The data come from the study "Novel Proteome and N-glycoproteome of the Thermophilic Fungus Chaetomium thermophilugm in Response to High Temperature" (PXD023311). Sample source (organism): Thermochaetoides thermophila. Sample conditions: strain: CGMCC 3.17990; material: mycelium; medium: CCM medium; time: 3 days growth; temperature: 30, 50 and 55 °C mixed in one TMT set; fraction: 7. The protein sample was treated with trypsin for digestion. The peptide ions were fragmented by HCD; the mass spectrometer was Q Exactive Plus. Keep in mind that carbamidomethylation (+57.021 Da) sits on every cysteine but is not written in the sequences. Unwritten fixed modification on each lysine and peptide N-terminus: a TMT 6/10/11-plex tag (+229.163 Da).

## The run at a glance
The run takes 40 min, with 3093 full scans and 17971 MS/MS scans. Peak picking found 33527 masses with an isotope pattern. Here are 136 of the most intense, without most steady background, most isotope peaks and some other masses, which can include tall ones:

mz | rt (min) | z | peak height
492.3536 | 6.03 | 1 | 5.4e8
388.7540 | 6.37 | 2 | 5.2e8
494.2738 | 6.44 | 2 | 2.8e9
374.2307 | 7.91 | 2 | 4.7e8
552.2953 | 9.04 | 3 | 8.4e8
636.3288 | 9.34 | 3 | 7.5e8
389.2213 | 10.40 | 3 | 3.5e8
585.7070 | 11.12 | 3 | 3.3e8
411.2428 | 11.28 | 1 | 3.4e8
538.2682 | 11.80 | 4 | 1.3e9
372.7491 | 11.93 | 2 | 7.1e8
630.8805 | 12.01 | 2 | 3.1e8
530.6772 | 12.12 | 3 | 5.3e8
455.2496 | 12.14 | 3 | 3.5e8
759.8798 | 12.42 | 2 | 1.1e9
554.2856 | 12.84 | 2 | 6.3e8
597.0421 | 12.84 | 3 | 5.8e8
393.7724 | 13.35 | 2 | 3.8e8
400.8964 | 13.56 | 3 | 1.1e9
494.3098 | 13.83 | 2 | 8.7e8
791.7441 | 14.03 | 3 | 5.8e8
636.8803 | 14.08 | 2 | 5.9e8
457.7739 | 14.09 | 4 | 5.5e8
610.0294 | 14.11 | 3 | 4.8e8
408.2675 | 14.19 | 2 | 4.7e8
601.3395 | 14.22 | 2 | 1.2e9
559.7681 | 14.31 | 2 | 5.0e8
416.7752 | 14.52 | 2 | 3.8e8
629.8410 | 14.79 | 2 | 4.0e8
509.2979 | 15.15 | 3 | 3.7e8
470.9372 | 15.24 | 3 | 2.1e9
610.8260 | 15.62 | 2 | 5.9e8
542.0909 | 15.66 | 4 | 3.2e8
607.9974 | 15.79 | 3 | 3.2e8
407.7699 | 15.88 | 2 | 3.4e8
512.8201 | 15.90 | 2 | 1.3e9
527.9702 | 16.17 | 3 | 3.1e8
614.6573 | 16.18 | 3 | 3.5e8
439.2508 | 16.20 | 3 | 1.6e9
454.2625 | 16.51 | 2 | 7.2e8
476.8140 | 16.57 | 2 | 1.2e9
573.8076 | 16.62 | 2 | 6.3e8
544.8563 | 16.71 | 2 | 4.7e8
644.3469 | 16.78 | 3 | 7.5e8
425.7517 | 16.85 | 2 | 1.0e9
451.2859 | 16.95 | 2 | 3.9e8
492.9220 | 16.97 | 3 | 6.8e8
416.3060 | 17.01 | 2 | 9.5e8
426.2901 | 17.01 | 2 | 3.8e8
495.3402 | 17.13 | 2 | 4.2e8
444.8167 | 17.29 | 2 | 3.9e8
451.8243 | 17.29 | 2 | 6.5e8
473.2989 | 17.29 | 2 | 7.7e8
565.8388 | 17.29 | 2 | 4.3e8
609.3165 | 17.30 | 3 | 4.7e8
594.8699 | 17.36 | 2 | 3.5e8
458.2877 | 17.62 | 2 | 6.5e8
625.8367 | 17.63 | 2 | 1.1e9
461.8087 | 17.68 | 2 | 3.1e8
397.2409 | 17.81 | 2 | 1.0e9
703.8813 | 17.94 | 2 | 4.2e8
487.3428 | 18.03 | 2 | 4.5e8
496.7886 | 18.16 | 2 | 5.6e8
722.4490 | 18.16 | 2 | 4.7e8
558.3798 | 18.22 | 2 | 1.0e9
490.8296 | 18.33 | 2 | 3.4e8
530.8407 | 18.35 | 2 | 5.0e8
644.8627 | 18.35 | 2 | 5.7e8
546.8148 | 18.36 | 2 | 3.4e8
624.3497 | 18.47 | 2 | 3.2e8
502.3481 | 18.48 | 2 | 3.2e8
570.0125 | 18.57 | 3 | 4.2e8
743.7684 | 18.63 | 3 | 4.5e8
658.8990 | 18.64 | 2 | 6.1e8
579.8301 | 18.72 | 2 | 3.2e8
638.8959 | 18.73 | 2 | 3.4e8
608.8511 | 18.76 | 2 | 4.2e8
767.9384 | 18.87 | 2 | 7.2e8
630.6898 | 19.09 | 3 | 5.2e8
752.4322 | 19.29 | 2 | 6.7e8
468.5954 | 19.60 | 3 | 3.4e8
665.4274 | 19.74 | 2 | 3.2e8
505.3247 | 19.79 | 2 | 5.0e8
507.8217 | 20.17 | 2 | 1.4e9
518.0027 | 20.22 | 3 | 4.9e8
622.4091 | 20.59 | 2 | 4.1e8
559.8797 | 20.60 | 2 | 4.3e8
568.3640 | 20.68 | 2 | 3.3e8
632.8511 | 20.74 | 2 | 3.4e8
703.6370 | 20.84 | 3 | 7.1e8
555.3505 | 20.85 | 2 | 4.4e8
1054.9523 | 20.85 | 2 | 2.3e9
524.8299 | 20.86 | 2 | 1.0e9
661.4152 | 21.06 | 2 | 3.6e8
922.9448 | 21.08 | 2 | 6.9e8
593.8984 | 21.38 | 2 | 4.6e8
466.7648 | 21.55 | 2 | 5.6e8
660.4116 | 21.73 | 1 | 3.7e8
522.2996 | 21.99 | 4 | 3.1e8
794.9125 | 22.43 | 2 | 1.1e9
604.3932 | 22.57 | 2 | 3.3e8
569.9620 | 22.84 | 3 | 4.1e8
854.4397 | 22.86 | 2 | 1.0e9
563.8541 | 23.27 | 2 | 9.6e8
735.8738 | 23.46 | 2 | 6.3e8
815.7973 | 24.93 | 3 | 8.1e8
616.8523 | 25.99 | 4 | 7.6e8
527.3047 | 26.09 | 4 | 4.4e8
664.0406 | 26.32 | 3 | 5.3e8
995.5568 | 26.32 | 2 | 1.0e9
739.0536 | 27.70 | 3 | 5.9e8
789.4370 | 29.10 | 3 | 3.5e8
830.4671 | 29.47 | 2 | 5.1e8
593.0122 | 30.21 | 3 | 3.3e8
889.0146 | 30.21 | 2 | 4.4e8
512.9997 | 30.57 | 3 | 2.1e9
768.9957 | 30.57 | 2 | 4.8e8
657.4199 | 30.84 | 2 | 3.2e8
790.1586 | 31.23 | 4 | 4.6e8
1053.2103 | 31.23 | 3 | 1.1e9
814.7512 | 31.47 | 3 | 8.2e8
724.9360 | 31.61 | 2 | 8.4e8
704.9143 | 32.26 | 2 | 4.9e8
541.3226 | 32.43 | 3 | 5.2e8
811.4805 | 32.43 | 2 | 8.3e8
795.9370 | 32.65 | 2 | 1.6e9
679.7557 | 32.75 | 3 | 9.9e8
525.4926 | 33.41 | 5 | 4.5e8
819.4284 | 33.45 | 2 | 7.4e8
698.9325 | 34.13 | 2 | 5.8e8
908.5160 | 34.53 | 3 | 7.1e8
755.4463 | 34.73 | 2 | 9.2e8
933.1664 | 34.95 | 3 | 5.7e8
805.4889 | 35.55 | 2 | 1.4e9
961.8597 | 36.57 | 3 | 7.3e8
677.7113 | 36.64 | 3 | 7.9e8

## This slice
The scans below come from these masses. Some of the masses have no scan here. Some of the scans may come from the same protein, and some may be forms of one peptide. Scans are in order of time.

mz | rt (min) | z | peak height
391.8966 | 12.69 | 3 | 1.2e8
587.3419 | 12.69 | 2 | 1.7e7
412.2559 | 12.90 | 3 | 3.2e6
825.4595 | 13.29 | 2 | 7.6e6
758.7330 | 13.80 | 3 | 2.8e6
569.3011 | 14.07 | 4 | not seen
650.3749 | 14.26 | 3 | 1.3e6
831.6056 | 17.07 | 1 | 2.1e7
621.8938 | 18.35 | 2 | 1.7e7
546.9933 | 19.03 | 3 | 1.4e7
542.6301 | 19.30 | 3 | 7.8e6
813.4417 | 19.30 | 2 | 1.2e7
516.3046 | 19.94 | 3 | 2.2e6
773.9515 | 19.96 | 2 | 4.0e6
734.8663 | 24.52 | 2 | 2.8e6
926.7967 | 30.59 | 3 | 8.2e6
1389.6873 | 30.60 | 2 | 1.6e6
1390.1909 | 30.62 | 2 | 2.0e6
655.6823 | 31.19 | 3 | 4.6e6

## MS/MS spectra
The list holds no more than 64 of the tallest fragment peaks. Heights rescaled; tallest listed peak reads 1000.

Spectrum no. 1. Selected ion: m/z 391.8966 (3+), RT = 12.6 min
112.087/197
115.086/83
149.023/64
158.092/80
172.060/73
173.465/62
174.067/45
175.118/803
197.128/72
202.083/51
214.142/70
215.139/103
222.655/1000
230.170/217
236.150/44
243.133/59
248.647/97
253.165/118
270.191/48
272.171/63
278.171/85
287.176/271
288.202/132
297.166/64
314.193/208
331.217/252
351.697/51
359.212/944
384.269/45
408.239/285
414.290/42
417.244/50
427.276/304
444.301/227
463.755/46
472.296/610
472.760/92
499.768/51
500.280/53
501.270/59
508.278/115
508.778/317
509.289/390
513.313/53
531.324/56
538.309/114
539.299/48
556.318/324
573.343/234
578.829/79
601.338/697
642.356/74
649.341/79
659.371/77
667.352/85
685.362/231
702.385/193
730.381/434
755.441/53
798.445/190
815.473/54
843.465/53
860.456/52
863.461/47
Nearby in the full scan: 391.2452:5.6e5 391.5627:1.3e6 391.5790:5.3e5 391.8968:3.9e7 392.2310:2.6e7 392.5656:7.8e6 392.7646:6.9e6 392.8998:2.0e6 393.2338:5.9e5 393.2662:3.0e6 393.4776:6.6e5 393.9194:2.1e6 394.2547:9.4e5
Assignments:
- y1 +R, 175.12
- y2 +R, 331.22
- y3 +L, 444.30
- y3(2+), 222.66
- y4 +E, 573.34
- y4(2+), 287.18
- y5 +E, 702.39
- y5(2+), 351.70
- y6 +L, 815.47
- y6(2+), 408.24
- b1 +E, 359.21
- b2 +L, 472.30
- b3 +E, 601.34
- b4 +E, 730.38
- b5 +L, 843.47
- b6(2+) +R, 500.28
- y1-NH3, 158.09
- y2-NH3, 314.19
- y3-NH3, 427.28
- y3-NH3(2+), 214.14
- y4-NH3, 556.32
- y4-H2O(2+), 278.17
- y5-NH3, 685.36
- y6-NH3, 798.45
- int. LE-CO, 215.14
- int. LE, 243.13
- int. LR, 270.19
- immonium R-NH3, 112.09
- intact tag, 230.17
Matches:
#1 ELEELRR | 0.99

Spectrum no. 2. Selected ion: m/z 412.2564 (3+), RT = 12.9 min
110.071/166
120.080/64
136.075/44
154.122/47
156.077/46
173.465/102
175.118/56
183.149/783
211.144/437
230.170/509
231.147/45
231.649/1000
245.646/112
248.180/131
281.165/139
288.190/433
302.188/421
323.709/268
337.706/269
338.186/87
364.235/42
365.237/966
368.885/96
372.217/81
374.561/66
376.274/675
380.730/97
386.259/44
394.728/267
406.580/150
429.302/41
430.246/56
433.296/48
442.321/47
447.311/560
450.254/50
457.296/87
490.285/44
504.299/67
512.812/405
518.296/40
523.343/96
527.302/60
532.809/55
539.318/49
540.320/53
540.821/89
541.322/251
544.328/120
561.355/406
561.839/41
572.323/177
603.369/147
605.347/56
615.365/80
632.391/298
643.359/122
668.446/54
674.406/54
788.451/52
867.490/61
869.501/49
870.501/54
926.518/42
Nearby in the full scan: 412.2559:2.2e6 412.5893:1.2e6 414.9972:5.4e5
Assignments:
- y1 +K, 376.27
- y2 +A, 447.31
- y3(2+) +Q, 288.19
- y4(2+) +A, 323.71
- b2 +IM(+15.99), 490.29
- b5 +VAQ, 788.45
- y2-H2O, 429.30
- a3, 561.36
- p-NH3(3+), 406.58
- intact tag, 230.17
Matches:
#1 IM(+15.99)VAQAK | 0.99

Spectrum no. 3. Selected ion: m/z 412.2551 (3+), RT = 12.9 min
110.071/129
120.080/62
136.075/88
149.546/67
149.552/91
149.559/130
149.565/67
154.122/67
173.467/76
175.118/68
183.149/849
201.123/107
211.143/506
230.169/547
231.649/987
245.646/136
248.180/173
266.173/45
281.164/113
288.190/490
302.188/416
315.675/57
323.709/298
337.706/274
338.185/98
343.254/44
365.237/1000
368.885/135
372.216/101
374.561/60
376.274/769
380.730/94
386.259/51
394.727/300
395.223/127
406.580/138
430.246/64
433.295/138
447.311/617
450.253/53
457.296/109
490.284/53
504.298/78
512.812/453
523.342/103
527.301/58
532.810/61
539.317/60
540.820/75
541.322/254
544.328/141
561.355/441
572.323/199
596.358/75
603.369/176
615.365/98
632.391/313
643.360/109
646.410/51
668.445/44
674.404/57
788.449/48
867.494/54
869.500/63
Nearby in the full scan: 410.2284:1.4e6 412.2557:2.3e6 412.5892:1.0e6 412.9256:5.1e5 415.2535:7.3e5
Same precursor as scan 2 and at about the same time. Shared peaks include that scan's b2, b5, y1, y2, y3(2+) and y4(2+).
Assignments:
- y1 +K, 376.27
- y2 +A, 447.31
- y3(2+) +Q, 288.19
- y4 +A, 646.41
- y4(2+), 323.71
- b1 +I, 343.25
- b2 +M(+15.99), 490.28
- b5 +VAQ, 788.45
- a3, 561.36
- p-NH3(3+), 406.58
- intact tag, 230.17
Matches:
#1 IM(+15.99)VAQAK | 0.99

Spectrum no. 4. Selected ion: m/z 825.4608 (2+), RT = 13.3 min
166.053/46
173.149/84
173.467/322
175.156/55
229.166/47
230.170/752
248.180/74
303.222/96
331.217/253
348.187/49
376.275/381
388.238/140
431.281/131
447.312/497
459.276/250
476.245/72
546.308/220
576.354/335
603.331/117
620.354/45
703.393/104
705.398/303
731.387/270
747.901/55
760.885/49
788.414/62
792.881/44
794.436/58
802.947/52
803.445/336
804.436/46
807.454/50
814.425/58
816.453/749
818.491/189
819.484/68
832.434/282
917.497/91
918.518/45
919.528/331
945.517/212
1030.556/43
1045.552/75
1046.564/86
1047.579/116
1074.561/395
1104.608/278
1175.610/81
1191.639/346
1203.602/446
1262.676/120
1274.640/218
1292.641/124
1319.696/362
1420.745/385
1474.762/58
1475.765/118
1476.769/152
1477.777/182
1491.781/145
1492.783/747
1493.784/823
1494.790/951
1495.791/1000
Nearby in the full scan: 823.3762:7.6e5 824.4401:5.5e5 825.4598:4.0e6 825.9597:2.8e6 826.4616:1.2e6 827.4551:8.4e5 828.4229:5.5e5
Assignments:
- y1 +K, 376.28
- y2 +A, 447.31
- y3 +E, 576.35
- y4 +E, 705.40
- y6 +TL, 919.53
- y7 +Q, 1047.58
- y8 +G, 1104.61
- y9 +S, 1191.64
- y10 +A, 1262.68
- y11 +G, 1319.70
- b1 +T, 331.22
- b2 +G, 388.24
- b3 +A, 459.28
- b4 +S, 546.31
- b5 +G, 603.33
- b6 +Q, 731.39
- b7 +T, 832.43
- b8 +L, 945.52
- b9 +E, 1074.56
- b10 +E, 1203.60
- b11 +A, 1274.64
- y7-NH3, 1030.56
- b7-H2O, 814.43
- a1, 303.22
- a3, 431.28
- a6, 703.39
- a7, 804.44
- a9, 1046.56
- a10, 1175.61
- p-H2O(2+), 816.45
- intact tag, 230.17
Matches:
#1 TGASGQTLEEAK | 0.99

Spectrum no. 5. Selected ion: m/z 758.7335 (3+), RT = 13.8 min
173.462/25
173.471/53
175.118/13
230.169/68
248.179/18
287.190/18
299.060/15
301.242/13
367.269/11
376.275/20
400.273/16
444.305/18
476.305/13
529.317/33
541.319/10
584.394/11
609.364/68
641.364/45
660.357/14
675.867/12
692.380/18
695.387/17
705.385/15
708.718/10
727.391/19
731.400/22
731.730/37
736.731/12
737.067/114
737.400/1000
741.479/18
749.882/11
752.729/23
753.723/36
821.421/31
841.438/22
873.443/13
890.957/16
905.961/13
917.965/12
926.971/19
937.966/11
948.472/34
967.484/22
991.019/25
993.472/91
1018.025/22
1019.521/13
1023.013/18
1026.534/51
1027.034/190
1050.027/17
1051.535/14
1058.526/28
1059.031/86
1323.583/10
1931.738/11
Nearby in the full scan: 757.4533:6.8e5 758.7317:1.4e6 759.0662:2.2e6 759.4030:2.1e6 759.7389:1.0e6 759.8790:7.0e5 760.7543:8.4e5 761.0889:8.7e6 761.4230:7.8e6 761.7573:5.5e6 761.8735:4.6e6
Assignments:
- y1 +K, 376.28
- y2(2+) +K, 367.27
- y4(2+) +AM(+15.99), 476.31
- y8(2+), 641.36
- y10(2+) +GN(+0.98), 727.39
- y12(2+) +YE, 873.44
- y13(2+) +E, 937.97
- b1 +G, 287.19
- b2 +I, 400.27
- b3 +E, 529.32
- b4 +Y, 692.38
- b5 +E, 821.42
- b7 +GN(+0.98), 993.47
- b11, 1323.58
- y4-CH4SO(2+), 444.31
- y8-CH4SO(2+), 609.36
- y10-CH4SO(2+), 695.39
- y12-CH4SO(2+), 841.44
- y13-CH4SO(2+), 905.96
- p-CH4SO(3+), 737.40
- p-H2O(3+), 752.73
- intact tag, 230.17
Matches:
#1 GIEYEGN(+0.98)GGSEAM(+15.99)KK | 0.90

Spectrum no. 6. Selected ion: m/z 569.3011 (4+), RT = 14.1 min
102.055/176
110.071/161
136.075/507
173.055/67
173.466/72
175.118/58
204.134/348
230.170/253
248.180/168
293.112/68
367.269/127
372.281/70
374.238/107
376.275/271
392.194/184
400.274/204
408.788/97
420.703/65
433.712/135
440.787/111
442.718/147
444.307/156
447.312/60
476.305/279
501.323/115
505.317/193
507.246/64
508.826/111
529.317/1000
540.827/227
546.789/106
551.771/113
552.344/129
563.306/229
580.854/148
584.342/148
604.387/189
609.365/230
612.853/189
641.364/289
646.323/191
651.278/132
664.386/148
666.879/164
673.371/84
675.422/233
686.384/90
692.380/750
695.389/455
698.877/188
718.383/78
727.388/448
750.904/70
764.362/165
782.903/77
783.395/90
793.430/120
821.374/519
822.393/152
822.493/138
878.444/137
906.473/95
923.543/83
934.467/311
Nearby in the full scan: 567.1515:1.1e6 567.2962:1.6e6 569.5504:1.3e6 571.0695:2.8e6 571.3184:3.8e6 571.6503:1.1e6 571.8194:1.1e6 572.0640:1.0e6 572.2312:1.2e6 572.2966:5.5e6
The same neutral mass as scan 5, in a different charge state and at about the same time. Shared peaks include that scan's b2, b3, b4, y1, y2(2+), y4(2+), y8(2+) and y10(2+).
Assignments:
- y1 +K, 376.28
- y2(2+) +K, 367.27
- y3(2+) +M(+15.99), 440.79
- y4(2+) +A, 476.31
- y5(2+) +E, 540.83
- y6(2+) +S, 584.34
- y7(2+) +G, 612.85
- y8(2+) +G, 641.36
- y9(2+) +N(+0.98), 698.88
- y10(2+) +G, 727.39
- b2 +GI, 400.27
- b3 +E, 529.32
- b4 +Y, 692.38
- b6 +EG, 878.44
- y3-CH4SO(2+), 408.79
- y4-CH4SO(2+), 444.31
- y5-CH4SO(2+), 508.83
- y6-CH4SO(2+), 552.34
- y7-CH4SO(2+), 580.85
- y8-CH4SO(2+), 609.37
- y9-CH4SO(2+), 666.88
- y10-CH4SO(2+), 695.39
- y10-H2O(2+), 718.38
- y11-H2O(2+), 782.90
- y11-NH3(2+), 783.40
- a2, 372.28
- a3, 501.32
- a4, 664.39
- int. GN(+0.98), 173.06
- int. EY, 293.11
- immonium E, 102.06
- immonium Y, 136.08
- intact tag, 230.17
Matches:
#1 GIEYEGN(+0.98)GGSEAM(+15.99)KK | 0.99

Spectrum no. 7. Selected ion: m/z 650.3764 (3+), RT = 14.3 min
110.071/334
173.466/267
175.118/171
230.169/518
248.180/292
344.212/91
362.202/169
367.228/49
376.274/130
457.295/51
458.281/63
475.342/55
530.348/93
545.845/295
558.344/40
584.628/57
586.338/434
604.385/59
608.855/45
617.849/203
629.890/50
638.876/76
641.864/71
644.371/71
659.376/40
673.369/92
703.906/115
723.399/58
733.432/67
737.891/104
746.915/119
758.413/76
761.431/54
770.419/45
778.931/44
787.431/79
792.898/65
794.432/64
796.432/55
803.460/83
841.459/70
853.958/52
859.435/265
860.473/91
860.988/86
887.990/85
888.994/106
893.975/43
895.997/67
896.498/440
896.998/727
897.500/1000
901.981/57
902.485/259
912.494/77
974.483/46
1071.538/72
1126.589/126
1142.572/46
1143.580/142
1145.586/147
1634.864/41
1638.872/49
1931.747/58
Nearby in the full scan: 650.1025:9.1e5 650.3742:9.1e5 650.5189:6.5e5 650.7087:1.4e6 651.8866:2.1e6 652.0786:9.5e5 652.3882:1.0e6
Assignments:
- y1 +K, 376.27
- y2 +V, 475.34
- y3 +E, 604.39
- y4 +E, 733.43
- y5(2+) +K, 545.85
- y7(2+) +AD, 638.88
- y9(2+) +SE, 746.92
- y10(2+) +L, 803.46
- b1 +N, 344.21
- b2 +L, 457.30
- b4 +SE, 673.37
- b6 +AD, 859.44
- b7(2+) +K, 608.86
- b9(2+) +EE, 737.89
- b10(2+) +V, 787.43
- p-H2O(3+), 644.37
- intact tag, 230.17
Matches:
#1 NLSEADKEEVK | 0.98

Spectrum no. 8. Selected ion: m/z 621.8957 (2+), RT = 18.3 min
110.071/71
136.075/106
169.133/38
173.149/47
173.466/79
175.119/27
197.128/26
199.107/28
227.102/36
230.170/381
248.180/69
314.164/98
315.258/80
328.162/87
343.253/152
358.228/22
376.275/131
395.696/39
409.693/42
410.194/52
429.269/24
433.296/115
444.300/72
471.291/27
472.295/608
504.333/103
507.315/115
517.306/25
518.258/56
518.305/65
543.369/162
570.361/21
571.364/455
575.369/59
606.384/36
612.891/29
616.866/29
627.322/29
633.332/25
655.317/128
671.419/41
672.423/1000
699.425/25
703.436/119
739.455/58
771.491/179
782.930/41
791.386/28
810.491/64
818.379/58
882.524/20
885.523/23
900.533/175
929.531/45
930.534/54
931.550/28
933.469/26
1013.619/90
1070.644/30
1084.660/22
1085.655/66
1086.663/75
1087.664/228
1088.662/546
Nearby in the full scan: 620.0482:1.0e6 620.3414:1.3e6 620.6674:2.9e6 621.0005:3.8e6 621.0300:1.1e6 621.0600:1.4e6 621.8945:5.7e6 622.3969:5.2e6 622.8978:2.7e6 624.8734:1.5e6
Assignments:
- y1 +K, 376.28
- y2 +G, 433.30
- y3 +A, 504.33
- y4 +A, 575.37
- y5 +P, 672.42
- y6 +V, 771.49
- y7 +E, 900.53
- b1 +L, 343.25
- b2 +E, 472.30
- b3 +V, 571.36
- b5 +PA, 739.46
- b6 +A, 810.49
- y7-H2O, 882.52
- a1, 315.26
- a2, 444.30
- a3, 543.37
- p-H2O(2+), 612.89
- int. VP-CO, 169.13
- int. VP, 197.13
- intact tag, 230.17
Matches:
#1 LEVPAAGK | 0.99

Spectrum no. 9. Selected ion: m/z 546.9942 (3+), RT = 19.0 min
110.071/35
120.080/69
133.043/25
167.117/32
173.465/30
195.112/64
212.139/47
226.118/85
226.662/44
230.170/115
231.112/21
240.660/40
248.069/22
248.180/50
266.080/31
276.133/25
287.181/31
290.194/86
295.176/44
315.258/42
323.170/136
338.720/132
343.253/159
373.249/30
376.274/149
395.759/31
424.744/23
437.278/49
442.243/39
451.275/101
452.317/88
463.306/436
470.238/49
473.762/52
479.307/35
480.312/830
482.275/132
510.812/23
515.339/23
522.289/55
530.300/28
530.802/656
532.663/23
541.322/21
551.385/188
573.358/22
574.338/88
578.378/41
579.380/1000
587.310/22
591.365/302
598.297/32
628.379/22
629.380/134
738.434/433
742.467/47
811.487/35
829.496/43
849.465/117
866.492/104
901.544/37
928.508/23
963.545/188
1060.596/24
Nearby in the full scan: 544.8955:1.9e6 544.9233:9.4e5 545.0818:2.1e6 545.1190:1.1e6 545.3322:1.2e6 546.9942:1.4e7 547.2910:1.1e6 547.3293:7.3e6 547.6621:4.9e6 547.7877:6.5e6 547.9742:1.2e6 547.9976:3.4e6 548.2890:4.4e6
Assignments:
- y1 +K, 376.27
- y2 +S, 463.31
- y3 +Q, 591.37
- y4 +F, 738.43
- y5 +Q, 866.49
- y6 +P, 963.55
- y6(2+), 482.28
- y7 +P, 1060.60
- y7(2+), 530.80
- b1 +L, 343.25
- b2 +H, 480.31
- b2(2+), 240.66
- b3 +V, 579.38
- b3(2+), 290.19
- b4(2+) +P, 338.72
- b6 +PQ, 901.54
- b6(2+), 451.28
- y3-H2O, 573.36
- y3-NH3, 574.34
- y3-H2O(2+), 287.18
- y5-NH3, 849.47
- y5-H2O(2+), 424.74
- y6-NH3(2+), 473.76
- y7-NH3(2+), 522.29
- a1, 315.26
- a2, 452.32
- a3, 551.39
- p-NH3(3+), 541.32
- int. PP-CO, 167.12
- int. PP, 195.11
- int. PQ, 226.12
- int. QF, 276.13
- int. PPQ, 323.17
- int. PPQF, 470.24
- int. PPQFQ, 598.30
- immonium H, 110.07
- immonium F, 120.08
- intact tag, 230.17
Matches:
#1 LHVPPQFQSK | 0.99

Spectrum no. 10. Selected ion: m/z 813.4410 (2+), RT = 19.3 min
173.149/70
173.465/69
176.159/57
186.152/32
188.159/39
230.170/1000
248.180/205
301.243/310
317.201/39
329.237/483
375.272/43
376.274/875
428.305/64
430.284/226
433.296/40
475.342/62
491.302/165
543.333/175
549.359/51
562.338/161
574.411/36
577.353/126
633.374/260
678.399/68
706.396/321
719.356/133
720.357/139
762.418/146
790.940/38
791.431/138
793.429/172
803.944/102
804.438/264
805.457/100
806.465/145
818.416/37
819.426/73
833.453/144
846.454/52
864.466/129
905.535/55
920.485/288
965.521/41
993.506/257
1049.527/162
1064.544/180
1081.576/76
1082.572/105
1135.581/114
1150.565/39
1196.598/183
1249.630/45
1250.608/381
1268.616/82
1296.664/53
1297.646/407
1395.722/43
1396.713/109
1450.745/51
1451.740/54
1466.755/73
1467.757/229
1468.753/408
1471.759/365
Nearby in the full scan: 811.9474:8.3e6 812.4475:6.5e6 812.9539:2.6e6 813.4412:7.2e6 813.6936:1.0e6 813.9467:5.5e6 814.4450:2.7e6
Assignments:
- y1 +K, 376.27
- y2 +D, 491.30
- y3 +A, 562.34
- y4 +A, 633.37
- y5 +E, 762.42
- y6 +A, 833.45
- y7 +S, 920.49
- y8 +E, 1049.53
- y9 +F, 1196.60
- y10 +T, 1297.65
- b1 +V, 329.24
- b2 +T, 430.28
- b3 +F, 577.35
- b4 +E, 706.40
- b5 +S, 793.43
- b6 +A, 864.47
- b7 +E, 993.51
- b8 +A, 1064.54
- b9 +A, 1135.58
- b10 +D, 1250.61
- b6-H2O, 846.45
- a1, 301.24
- a3, 549.36
- a4, 678.40
- p-H2O(2+), 804.44
- intact tag, 230.17
Matches:
#1 VTFESAEAADK | 0.99

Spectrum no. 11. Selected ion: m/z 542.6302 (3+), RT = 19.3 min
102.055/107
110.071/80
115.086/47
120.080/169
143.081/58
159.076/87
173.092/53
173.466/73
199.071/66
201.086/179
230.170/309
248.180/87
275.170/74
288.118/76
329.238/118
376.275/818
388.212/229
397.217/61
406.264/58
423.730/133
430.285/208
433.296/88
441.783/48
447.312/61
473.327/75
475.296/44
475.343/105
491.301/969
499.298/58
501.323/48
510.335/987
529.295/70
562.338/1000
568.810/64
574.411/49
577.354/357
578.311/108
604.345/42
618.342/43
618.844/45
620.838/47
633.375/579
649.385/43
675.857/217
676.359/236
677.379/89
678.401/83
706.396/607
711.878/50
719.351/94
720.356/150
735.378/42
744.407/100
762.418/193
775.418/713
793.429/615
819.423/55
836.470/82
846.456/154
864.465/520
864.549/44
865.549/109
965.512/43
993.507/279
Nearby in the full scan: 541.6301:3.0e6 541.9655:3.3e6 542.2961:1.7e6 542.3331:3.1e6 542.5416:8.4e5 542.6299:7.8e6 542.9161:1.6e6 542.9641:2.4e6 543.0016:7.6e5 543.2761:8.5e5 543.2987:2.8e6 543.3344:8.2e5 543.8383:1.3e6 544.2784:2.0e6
The same neutral mass as scan 10, in a different charge state and at about the same time. The peaks in common include scan 10's b5, b6, b7, y1, y2, y3, y4 and y5.
Assignments:
- y1 +K, 376.28
- y2 +D, 491.30
- y3 +A, 562.34
- y4 +A, 633.38
- y5 +E, 762.42
- b1 +V, 329.24
- b2 +T, 430.29
- b3 +F, 577.35
- b4 +E, 706.40
- b5 +S, 793.43
- b6 +A, 864.47
- b7 +E, 993.51
- y5-H2O, 744.41
- b5-H2O, 775.42
- b6-H2O, 846.46
- a4, 678.40
- a6, 836.47
- a7, 965.51
- int. AA-CO, 115.09
- int. AA, 143.08
- int. SA, 159.08
- int. AE-CO, 173.09
- int. AE, 201.09
- int. ESA, 288.12
- immonium E, 102.06
- immonium F, 120.08
- intact tag, 230.17
Matches:
#1 VTFESAEAADK | 0.99

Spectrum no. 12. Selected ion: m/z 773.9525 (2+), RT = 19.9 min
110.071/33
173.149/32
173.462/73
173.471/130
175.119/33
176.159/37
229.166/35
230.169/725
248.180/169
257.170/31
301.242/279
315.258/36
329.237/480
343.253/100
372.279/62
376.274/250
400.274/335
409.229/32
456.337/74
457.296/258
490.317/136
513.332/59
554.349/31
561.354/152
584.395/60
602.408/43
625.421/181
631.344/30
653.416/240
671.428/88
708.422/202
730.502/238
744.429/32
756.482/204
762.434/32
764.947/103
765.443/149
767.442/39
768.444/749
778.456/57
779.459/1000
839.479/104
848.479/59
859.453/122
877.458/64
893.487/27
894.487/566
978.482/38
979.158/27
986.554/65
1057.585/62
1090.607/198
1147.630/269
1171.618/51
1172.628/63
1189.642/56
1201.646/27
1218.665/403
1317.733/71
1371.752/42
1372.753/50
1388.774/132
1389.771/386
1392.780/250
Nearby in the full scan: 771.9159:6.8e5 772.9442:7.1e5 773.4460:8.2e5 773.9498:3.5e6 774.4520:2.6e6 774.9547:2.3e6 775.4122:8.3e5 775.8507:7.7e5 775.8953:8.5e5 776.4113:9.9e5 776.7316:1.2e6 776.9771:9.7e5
Assignments:
- y1 +K, 376.27
- y2 +N, 490.32
- y3 +A, 561.35
- y4 +F, 708.42
- y5 +A, 779.46
- y6 +N(+0.98), 894.49
- y8 +PV, 1090.61
- y9 +G, 1147.63
- y10 +A, 1218.67
- b1 +V, 329.24
- b2 +A, 400.27
- b3 +G, 457.30
- b4 +P, 554.35
- b5 +V, 653.42
- b6 +N(+0.98), 768.44
- b7 +A, 839.48
- b8 +F, 986.55
- b9 +A, 1057.59
- b10 +N, 1171.62
- y5-NH3, 762.43
- y6-NH3, 877.46
- y10-NH3, 1201.65
- a1, 301.24
- a2, 372.28
- a5, 625.42
- p-H2O(2+), 764.95
- p-NH3(2+), 765.44
- intact tag, 230.17
- b10 13C, 1172.63
Matches:
#1 VAGPVN(+0.98)AFANK | 0.99

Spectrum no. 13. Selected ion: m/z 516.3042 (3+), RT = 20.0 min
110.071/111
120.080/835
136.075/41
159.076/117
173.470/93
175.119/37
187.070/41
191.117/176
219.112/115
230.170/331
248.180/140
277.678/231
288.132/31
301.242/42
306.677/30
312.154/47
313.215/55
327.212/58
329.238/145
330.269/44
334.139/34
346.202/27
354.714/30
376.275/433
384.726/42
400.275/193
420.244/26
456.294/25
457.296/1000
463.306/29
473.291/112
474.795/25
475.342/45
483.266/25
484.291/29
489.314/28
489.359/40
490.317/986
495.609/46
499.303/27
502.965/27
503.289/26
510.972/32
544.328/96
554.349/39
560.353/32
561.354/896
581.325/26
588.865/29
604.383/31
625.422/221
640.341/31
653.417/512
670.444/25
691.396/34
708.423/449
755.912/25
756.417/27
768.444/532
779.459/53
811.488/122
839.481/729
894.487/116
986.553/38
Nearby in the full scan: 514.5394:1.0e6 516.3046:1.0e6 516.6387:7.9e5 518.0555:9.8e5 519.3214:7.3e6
Same neutral mass as scan 12, in a different charge state and at about the same time. The peaks in common include that scan's b7, b8, y1, y2, y3, y4, y5 and y6.
Assignments:
- y1 +K, 376.28
- y2 +N, 490.32
- y3 +A, 561.35
- y4 +F, 708.42
- y4(2+), 354.71
- y5 +A, 779.46
- y6 +N(+0.98), 894.49
- b1 +V, 329.24
- b2 +A, 400.28
- b3 +G, 457.30
- b4 +P, 554.35
- b5 +V, 653.42
- b6 +N(+0.98), 768.44
- b7 +A, 839.48
- b8 +F, 986.55
- y2-NH3, 473.29
- y3-NH3, 544.33
- y4-NH3, 691.40
- y4-NH3(2+), 346.20
- a1, 301.24
- a5, 625.42
- a7, 811.49
- int. N(+0.98)A-CO, 159.08
- int. N(+0.98)A, 187.07
- int. AF-CO, 191.12
- int. AF, 219.11
- int. PVN(+0.98), 312.15
- int. N(+0.98)AF, 334.14
- immonium F, 120.08
- intact tag, 230.17
Matches:
#1 VAGPVN(+0.98)AFANK | 0.99

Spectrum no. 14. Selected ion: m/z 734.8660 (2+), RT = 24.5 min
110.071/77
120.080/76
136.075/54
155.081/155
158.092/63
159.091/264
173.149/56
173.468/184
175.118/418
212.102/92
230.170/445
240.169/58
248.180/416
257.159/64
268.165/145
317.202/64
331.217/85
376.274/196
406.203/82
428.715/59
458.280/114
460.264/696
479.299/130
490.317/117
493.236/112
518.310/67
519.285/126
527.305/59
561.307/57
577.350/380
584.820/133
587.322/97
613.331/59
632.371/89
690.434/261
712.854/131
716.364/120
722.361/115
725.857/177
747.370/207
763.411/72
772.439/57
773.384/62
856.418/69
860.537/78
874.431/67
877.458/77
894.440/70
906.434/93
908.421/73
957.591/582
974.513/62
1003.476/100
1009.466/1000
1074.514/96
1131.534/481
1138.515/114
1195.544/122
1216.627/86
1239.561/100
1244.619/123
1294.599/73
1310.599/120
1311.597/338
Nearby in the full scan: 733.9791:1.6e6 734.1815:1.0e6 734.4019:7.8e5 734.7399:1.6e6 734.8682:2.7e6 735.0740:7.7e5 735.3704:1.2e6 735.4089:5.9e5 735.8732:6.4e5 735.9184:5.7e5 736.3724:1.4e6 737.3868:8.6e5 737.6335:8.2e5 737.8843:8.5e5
Assignments:
- y1 +R, 175.12
- y5, 722.36
- y7 +GE, 908.42
- y9 +ET, 1138.52
- b1 +T, 331.22
- b2 +E, 460.26
- b3 +T, 561.31
- b5 +GE, 747.37
- b6 +F, 894.44
- b7 +D, 1009.47
- b8 +W, 1195.54
- y1-NH3, 158.09
- y2-NH3, 257.16
- p-H2O(2+), 725.86
- immonium F, 120.08
- immonium W, 159.09
- intact tag, 230.17
Matches:
#1 TETGEFDWVR | 0.99

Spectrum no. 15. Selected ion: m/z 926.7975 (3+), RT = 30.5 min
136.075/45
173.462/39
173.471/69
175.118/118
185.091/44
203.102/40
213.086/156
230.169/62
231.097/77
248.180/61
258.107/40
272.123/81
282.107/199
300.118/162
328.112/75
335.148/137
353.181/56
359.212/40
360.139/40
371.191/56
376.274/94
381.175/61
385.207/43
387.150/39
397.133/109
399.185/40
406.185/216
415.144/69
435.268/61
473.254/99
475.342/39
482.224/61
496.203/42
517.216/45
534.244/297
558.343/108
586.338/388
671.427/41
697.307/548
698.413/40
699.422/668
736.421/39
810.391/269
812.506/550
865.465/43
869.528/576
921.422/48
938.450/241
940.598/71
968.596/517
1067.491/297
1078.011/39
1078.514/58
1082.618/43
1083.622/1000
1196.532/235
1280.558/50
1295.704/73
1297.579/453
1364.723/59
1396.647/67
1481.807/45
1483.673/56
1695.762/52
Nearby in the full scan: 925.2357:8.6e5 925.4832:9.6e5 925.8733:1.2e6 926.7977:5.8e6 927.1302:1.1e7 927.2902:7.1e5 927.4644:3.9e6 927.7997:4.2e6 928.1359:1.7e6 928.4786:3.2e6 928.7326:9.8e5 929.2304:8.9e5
Assignments:
- y1 +R, 175.12
- y2 +C, 335.15
- y3 +A, 406.19
- y4 +Q, 534.24
- y5 +Y, 697.31
- y6 +L, 810.39
- y7 +Q, 938.45
- y8 +E, 1067.49
- y9 +E, 1196.53
- y10 +T, 1297.58
- y11 +V, 1396.65
- y12 +S, 1483.67
- y14 +PD, 1695.76
- b1 +E, 359.21
- b2 +N, 473.25
- b3 +I, 586.34
- b4 +L, 699.42
- b5 +L, 812.51
- b6 +G, 869.53
- b7 +V, 968.60
- b8 +D, 1083.62
- b10 +PD, 1295.70
- b12 +SV, 1481.81
- y4-NH3, 517.22
- y7-NH3, 921.42
- y10-NH3, 1280.56
- b11-H2O, 1364.72
- a3, 558.34
- a4, 671.43
- a7, 940.60
- int. DP-CO, 185.09
- int. TE-CO, 203.10
- int. DP, 213.09
- int. TE, 231.10
- int. EQ, 258.11
- int. GVD, 272.12
- int. PDS-H2O, 282.11
- int. PDS, 300.12
- int. DPD, 328.11
- int. EQL-H2O, 353.18
- int. TEE, 360.14
- int. EQL, 371.19
- int. LGVD, 385.21
- int. EEQ, 387.15
- int. PDSV, 399.19
- int. DPDS, 415.14
- immonium Y, 136.08
- intact tag, 230.17
Matches:
#1 ENILLGVDPDSVTEEQLYQACR | 0.99

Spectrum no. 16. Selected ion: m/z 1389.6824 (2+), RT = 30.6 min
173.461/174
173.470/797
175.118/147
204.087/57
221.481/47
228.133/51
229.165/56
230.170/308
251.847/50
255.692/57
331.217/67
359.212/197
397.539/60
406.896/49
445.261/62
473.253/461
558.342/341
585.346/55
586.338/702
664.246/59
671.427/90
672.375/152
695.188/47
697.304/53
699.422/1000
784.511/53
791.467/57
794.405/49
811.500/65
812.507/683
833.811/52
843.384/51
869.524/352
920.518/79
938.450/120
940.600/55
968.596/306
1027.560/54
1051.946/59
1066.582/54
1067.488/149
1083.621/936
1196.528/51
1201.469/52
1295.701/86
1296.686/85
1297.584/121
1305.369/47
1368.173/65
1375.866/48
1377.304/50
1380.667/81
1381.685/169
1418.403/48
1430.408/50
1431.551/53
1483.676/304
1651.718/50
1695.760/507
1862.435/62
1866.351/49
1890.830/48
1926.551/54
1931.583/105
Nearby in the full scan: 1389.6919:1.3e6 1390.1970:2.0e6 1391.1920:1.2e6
The same neutral mass as scan 15, at another charge and at about the same time. The peaks in common include scan 15's y1, y5, y7, y8, y9, y10, y12 and y14.
Assignments:
- y1 +R, 175.12
- y5, 697.30
- y7 +QL, 938.45
- y8 +E, 1067.49
- y9 +E, 1196.53
- y10 +T, 1297.58
- y12 +SV, 1483.68
- y14 +PD, 1695.76
- b1 +E, 359.21
- b2 +N, 473.25
- b3 +I, 586.34
- b4 +L, 699.42
- b5 +L, 812.51
- b6 +G, 869.52
- b7 +V, 968.60
- b8 +D, 1083.62
- b10 +PD, 1295.70
- a1, 331.22
- a2, 445.26
- a3, 558.34
- a4, 671.43
- a5, 784.51
- a7, 940.60
- int. NI, 228.13
- intact tag, 230.17
Matches:
#1 ENILLGVDPDSVTEEQLYQACR | 0.90

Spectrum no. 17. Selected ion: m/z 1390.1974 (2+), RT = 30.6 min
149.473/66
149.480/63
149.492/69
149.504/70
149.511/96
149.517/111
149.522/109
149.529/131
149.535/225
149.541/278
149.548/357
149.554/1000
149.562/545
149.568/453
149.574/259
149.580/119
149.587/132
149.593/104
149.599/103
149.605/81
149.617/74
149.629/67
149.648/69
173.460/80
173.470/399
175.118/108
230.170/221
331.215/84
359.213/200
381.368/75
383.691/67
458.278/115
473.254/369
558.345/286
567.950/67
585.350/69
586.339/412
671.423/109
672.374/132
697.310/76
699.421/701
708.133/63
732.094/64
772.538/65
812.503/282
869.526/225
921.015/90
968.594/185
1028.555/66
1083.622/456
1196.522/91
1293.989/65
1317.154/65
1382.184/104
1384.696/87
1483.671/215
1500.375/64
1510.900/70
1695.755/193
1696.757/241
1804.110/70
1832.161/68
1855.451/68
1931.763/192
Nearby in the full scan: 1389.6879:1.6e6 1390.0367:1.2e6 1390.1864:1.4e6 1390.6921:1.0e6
Assignments:
- y1 +R, 175.12
- y5, 697.31
- y9, 1196.52
- y12 +SVT, 1483.67
- y14 +PD, 1695.76
- b1 +E, 359.21
- b2 +N, 473.25
- b3 +I, 586.34
- b4 +L, 699.42
- b5 +L, 812.50
- b6 +G, 869.53
- b7 +V, 968.59
- b8 +D, 1083.62
- a1, 331.22
- a3, 558.35
- a4, 671.42
- intact tag, 230.17
- y14 13C, 1696.76
Matches:
#1 ENILLGVDPDSVTEEQLYQACR via the M+1 peak | 0.99

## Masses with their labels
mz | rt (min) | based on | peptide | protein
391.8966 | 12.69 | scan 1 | ELEELRR | Ysc84 actin-binding domain-containing protein (G0S3A4)
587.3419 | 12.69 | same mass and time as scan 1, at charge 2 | ELEELRR | Ysc84 actin-binding domain-containing protein (G0S3A4)
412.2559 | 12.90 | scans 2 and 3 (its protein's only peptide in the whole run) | IM(+15.99)VAQAK | AP-3 complex subunit delta (G0SGK8) (rests on one peptide)
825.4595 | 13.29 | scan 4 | TGASGQTLEEAK | Kinesin-like protein (G0S663)
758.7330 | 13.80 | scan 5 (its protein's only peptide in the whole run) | GIEYEGN(+0.98)GGSEAM(+15.99)KK | Small glutamine-rich tetratricopeptide repeat-containing protein 2-like protein (G0S4K2) (rests on one peptide)
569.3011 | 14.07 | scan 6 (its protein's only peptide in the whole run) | GIEYEGN(+0.98)GGSEAM(+15.99)KK | Small glutamine-rich tetratricopeptide repeat-containing protein 2-like protein (G0S4K2) (rests on one peptide)
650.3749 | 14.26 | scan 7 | NLSEADKEEVK | Kinesin-like protein (G0S663)
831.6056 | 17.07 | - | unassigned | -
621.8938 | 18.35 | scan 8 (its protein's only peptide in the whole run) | LEVPAAGK | Uncharacterized protein (G0SD06) (rests on one peptide)
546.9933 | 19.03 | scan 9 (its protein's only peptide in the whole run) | LHVPPQFQSK | Uncharacterized protein (G0S1V7) (rests on one peptide)
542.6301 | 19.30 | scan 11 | VTFESAEAADK | NUP53
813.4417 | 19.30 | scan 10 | VTFESAEAADK | NUP53
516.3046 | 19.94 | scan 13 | VAGPVN(+0.98)AFANK | Ysc84 actin-binding domain-containing protein (G0S3A4)
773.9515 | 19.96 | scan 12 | VAGPVN(+0.98)AFANK | Ysc84 actin-binding domain-containing protein (G0S3A4)
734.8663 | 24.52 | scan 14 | TETGEFDWVR | NUP53
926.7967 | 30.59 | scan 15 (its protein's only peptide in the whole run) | ENILLGVDPDSVTEEQLYQACR | Uncharacterized protein (G0SCM9) (rests on one peptide)
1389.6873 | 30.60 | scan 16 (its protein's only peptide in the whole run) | ENILLGVDPDSVTEEQLYQACR | Uncharacterized protein (G0SCM9) (rests on one peptide)
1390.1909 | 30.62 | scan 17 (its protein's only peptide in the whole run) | ENILLGVDPDSVTEEQLYQACR via the M+1 peak | Uncharacterized protein (G0SCM9) (rests on one peptide)
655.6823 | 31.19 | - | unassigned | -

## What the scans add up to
- Scans 1, 12 and 13: 2 peptides of Ysc84 actin-binding domain-containing protein (CTHT_0020290, G0S3A4, Chaetomium thermophilum). These scans cover residues 118-128 and 476-482 of its 540 residues.
- Scans 4 and 7: 2 peptides of Kinesin-like protein (CTHT_0034320, G0S663, Chaetomium thermophilum). These scans cover residues 246-257 and 664-674 of its 939 residues.
- Scans 10, 11 and 14: 2 peptides of Nucleoporin NUP53 (NUP53, G0S156, Chaetomium thermophilum). These scans cover residues 211-221 and 385-394 of its 426 residues.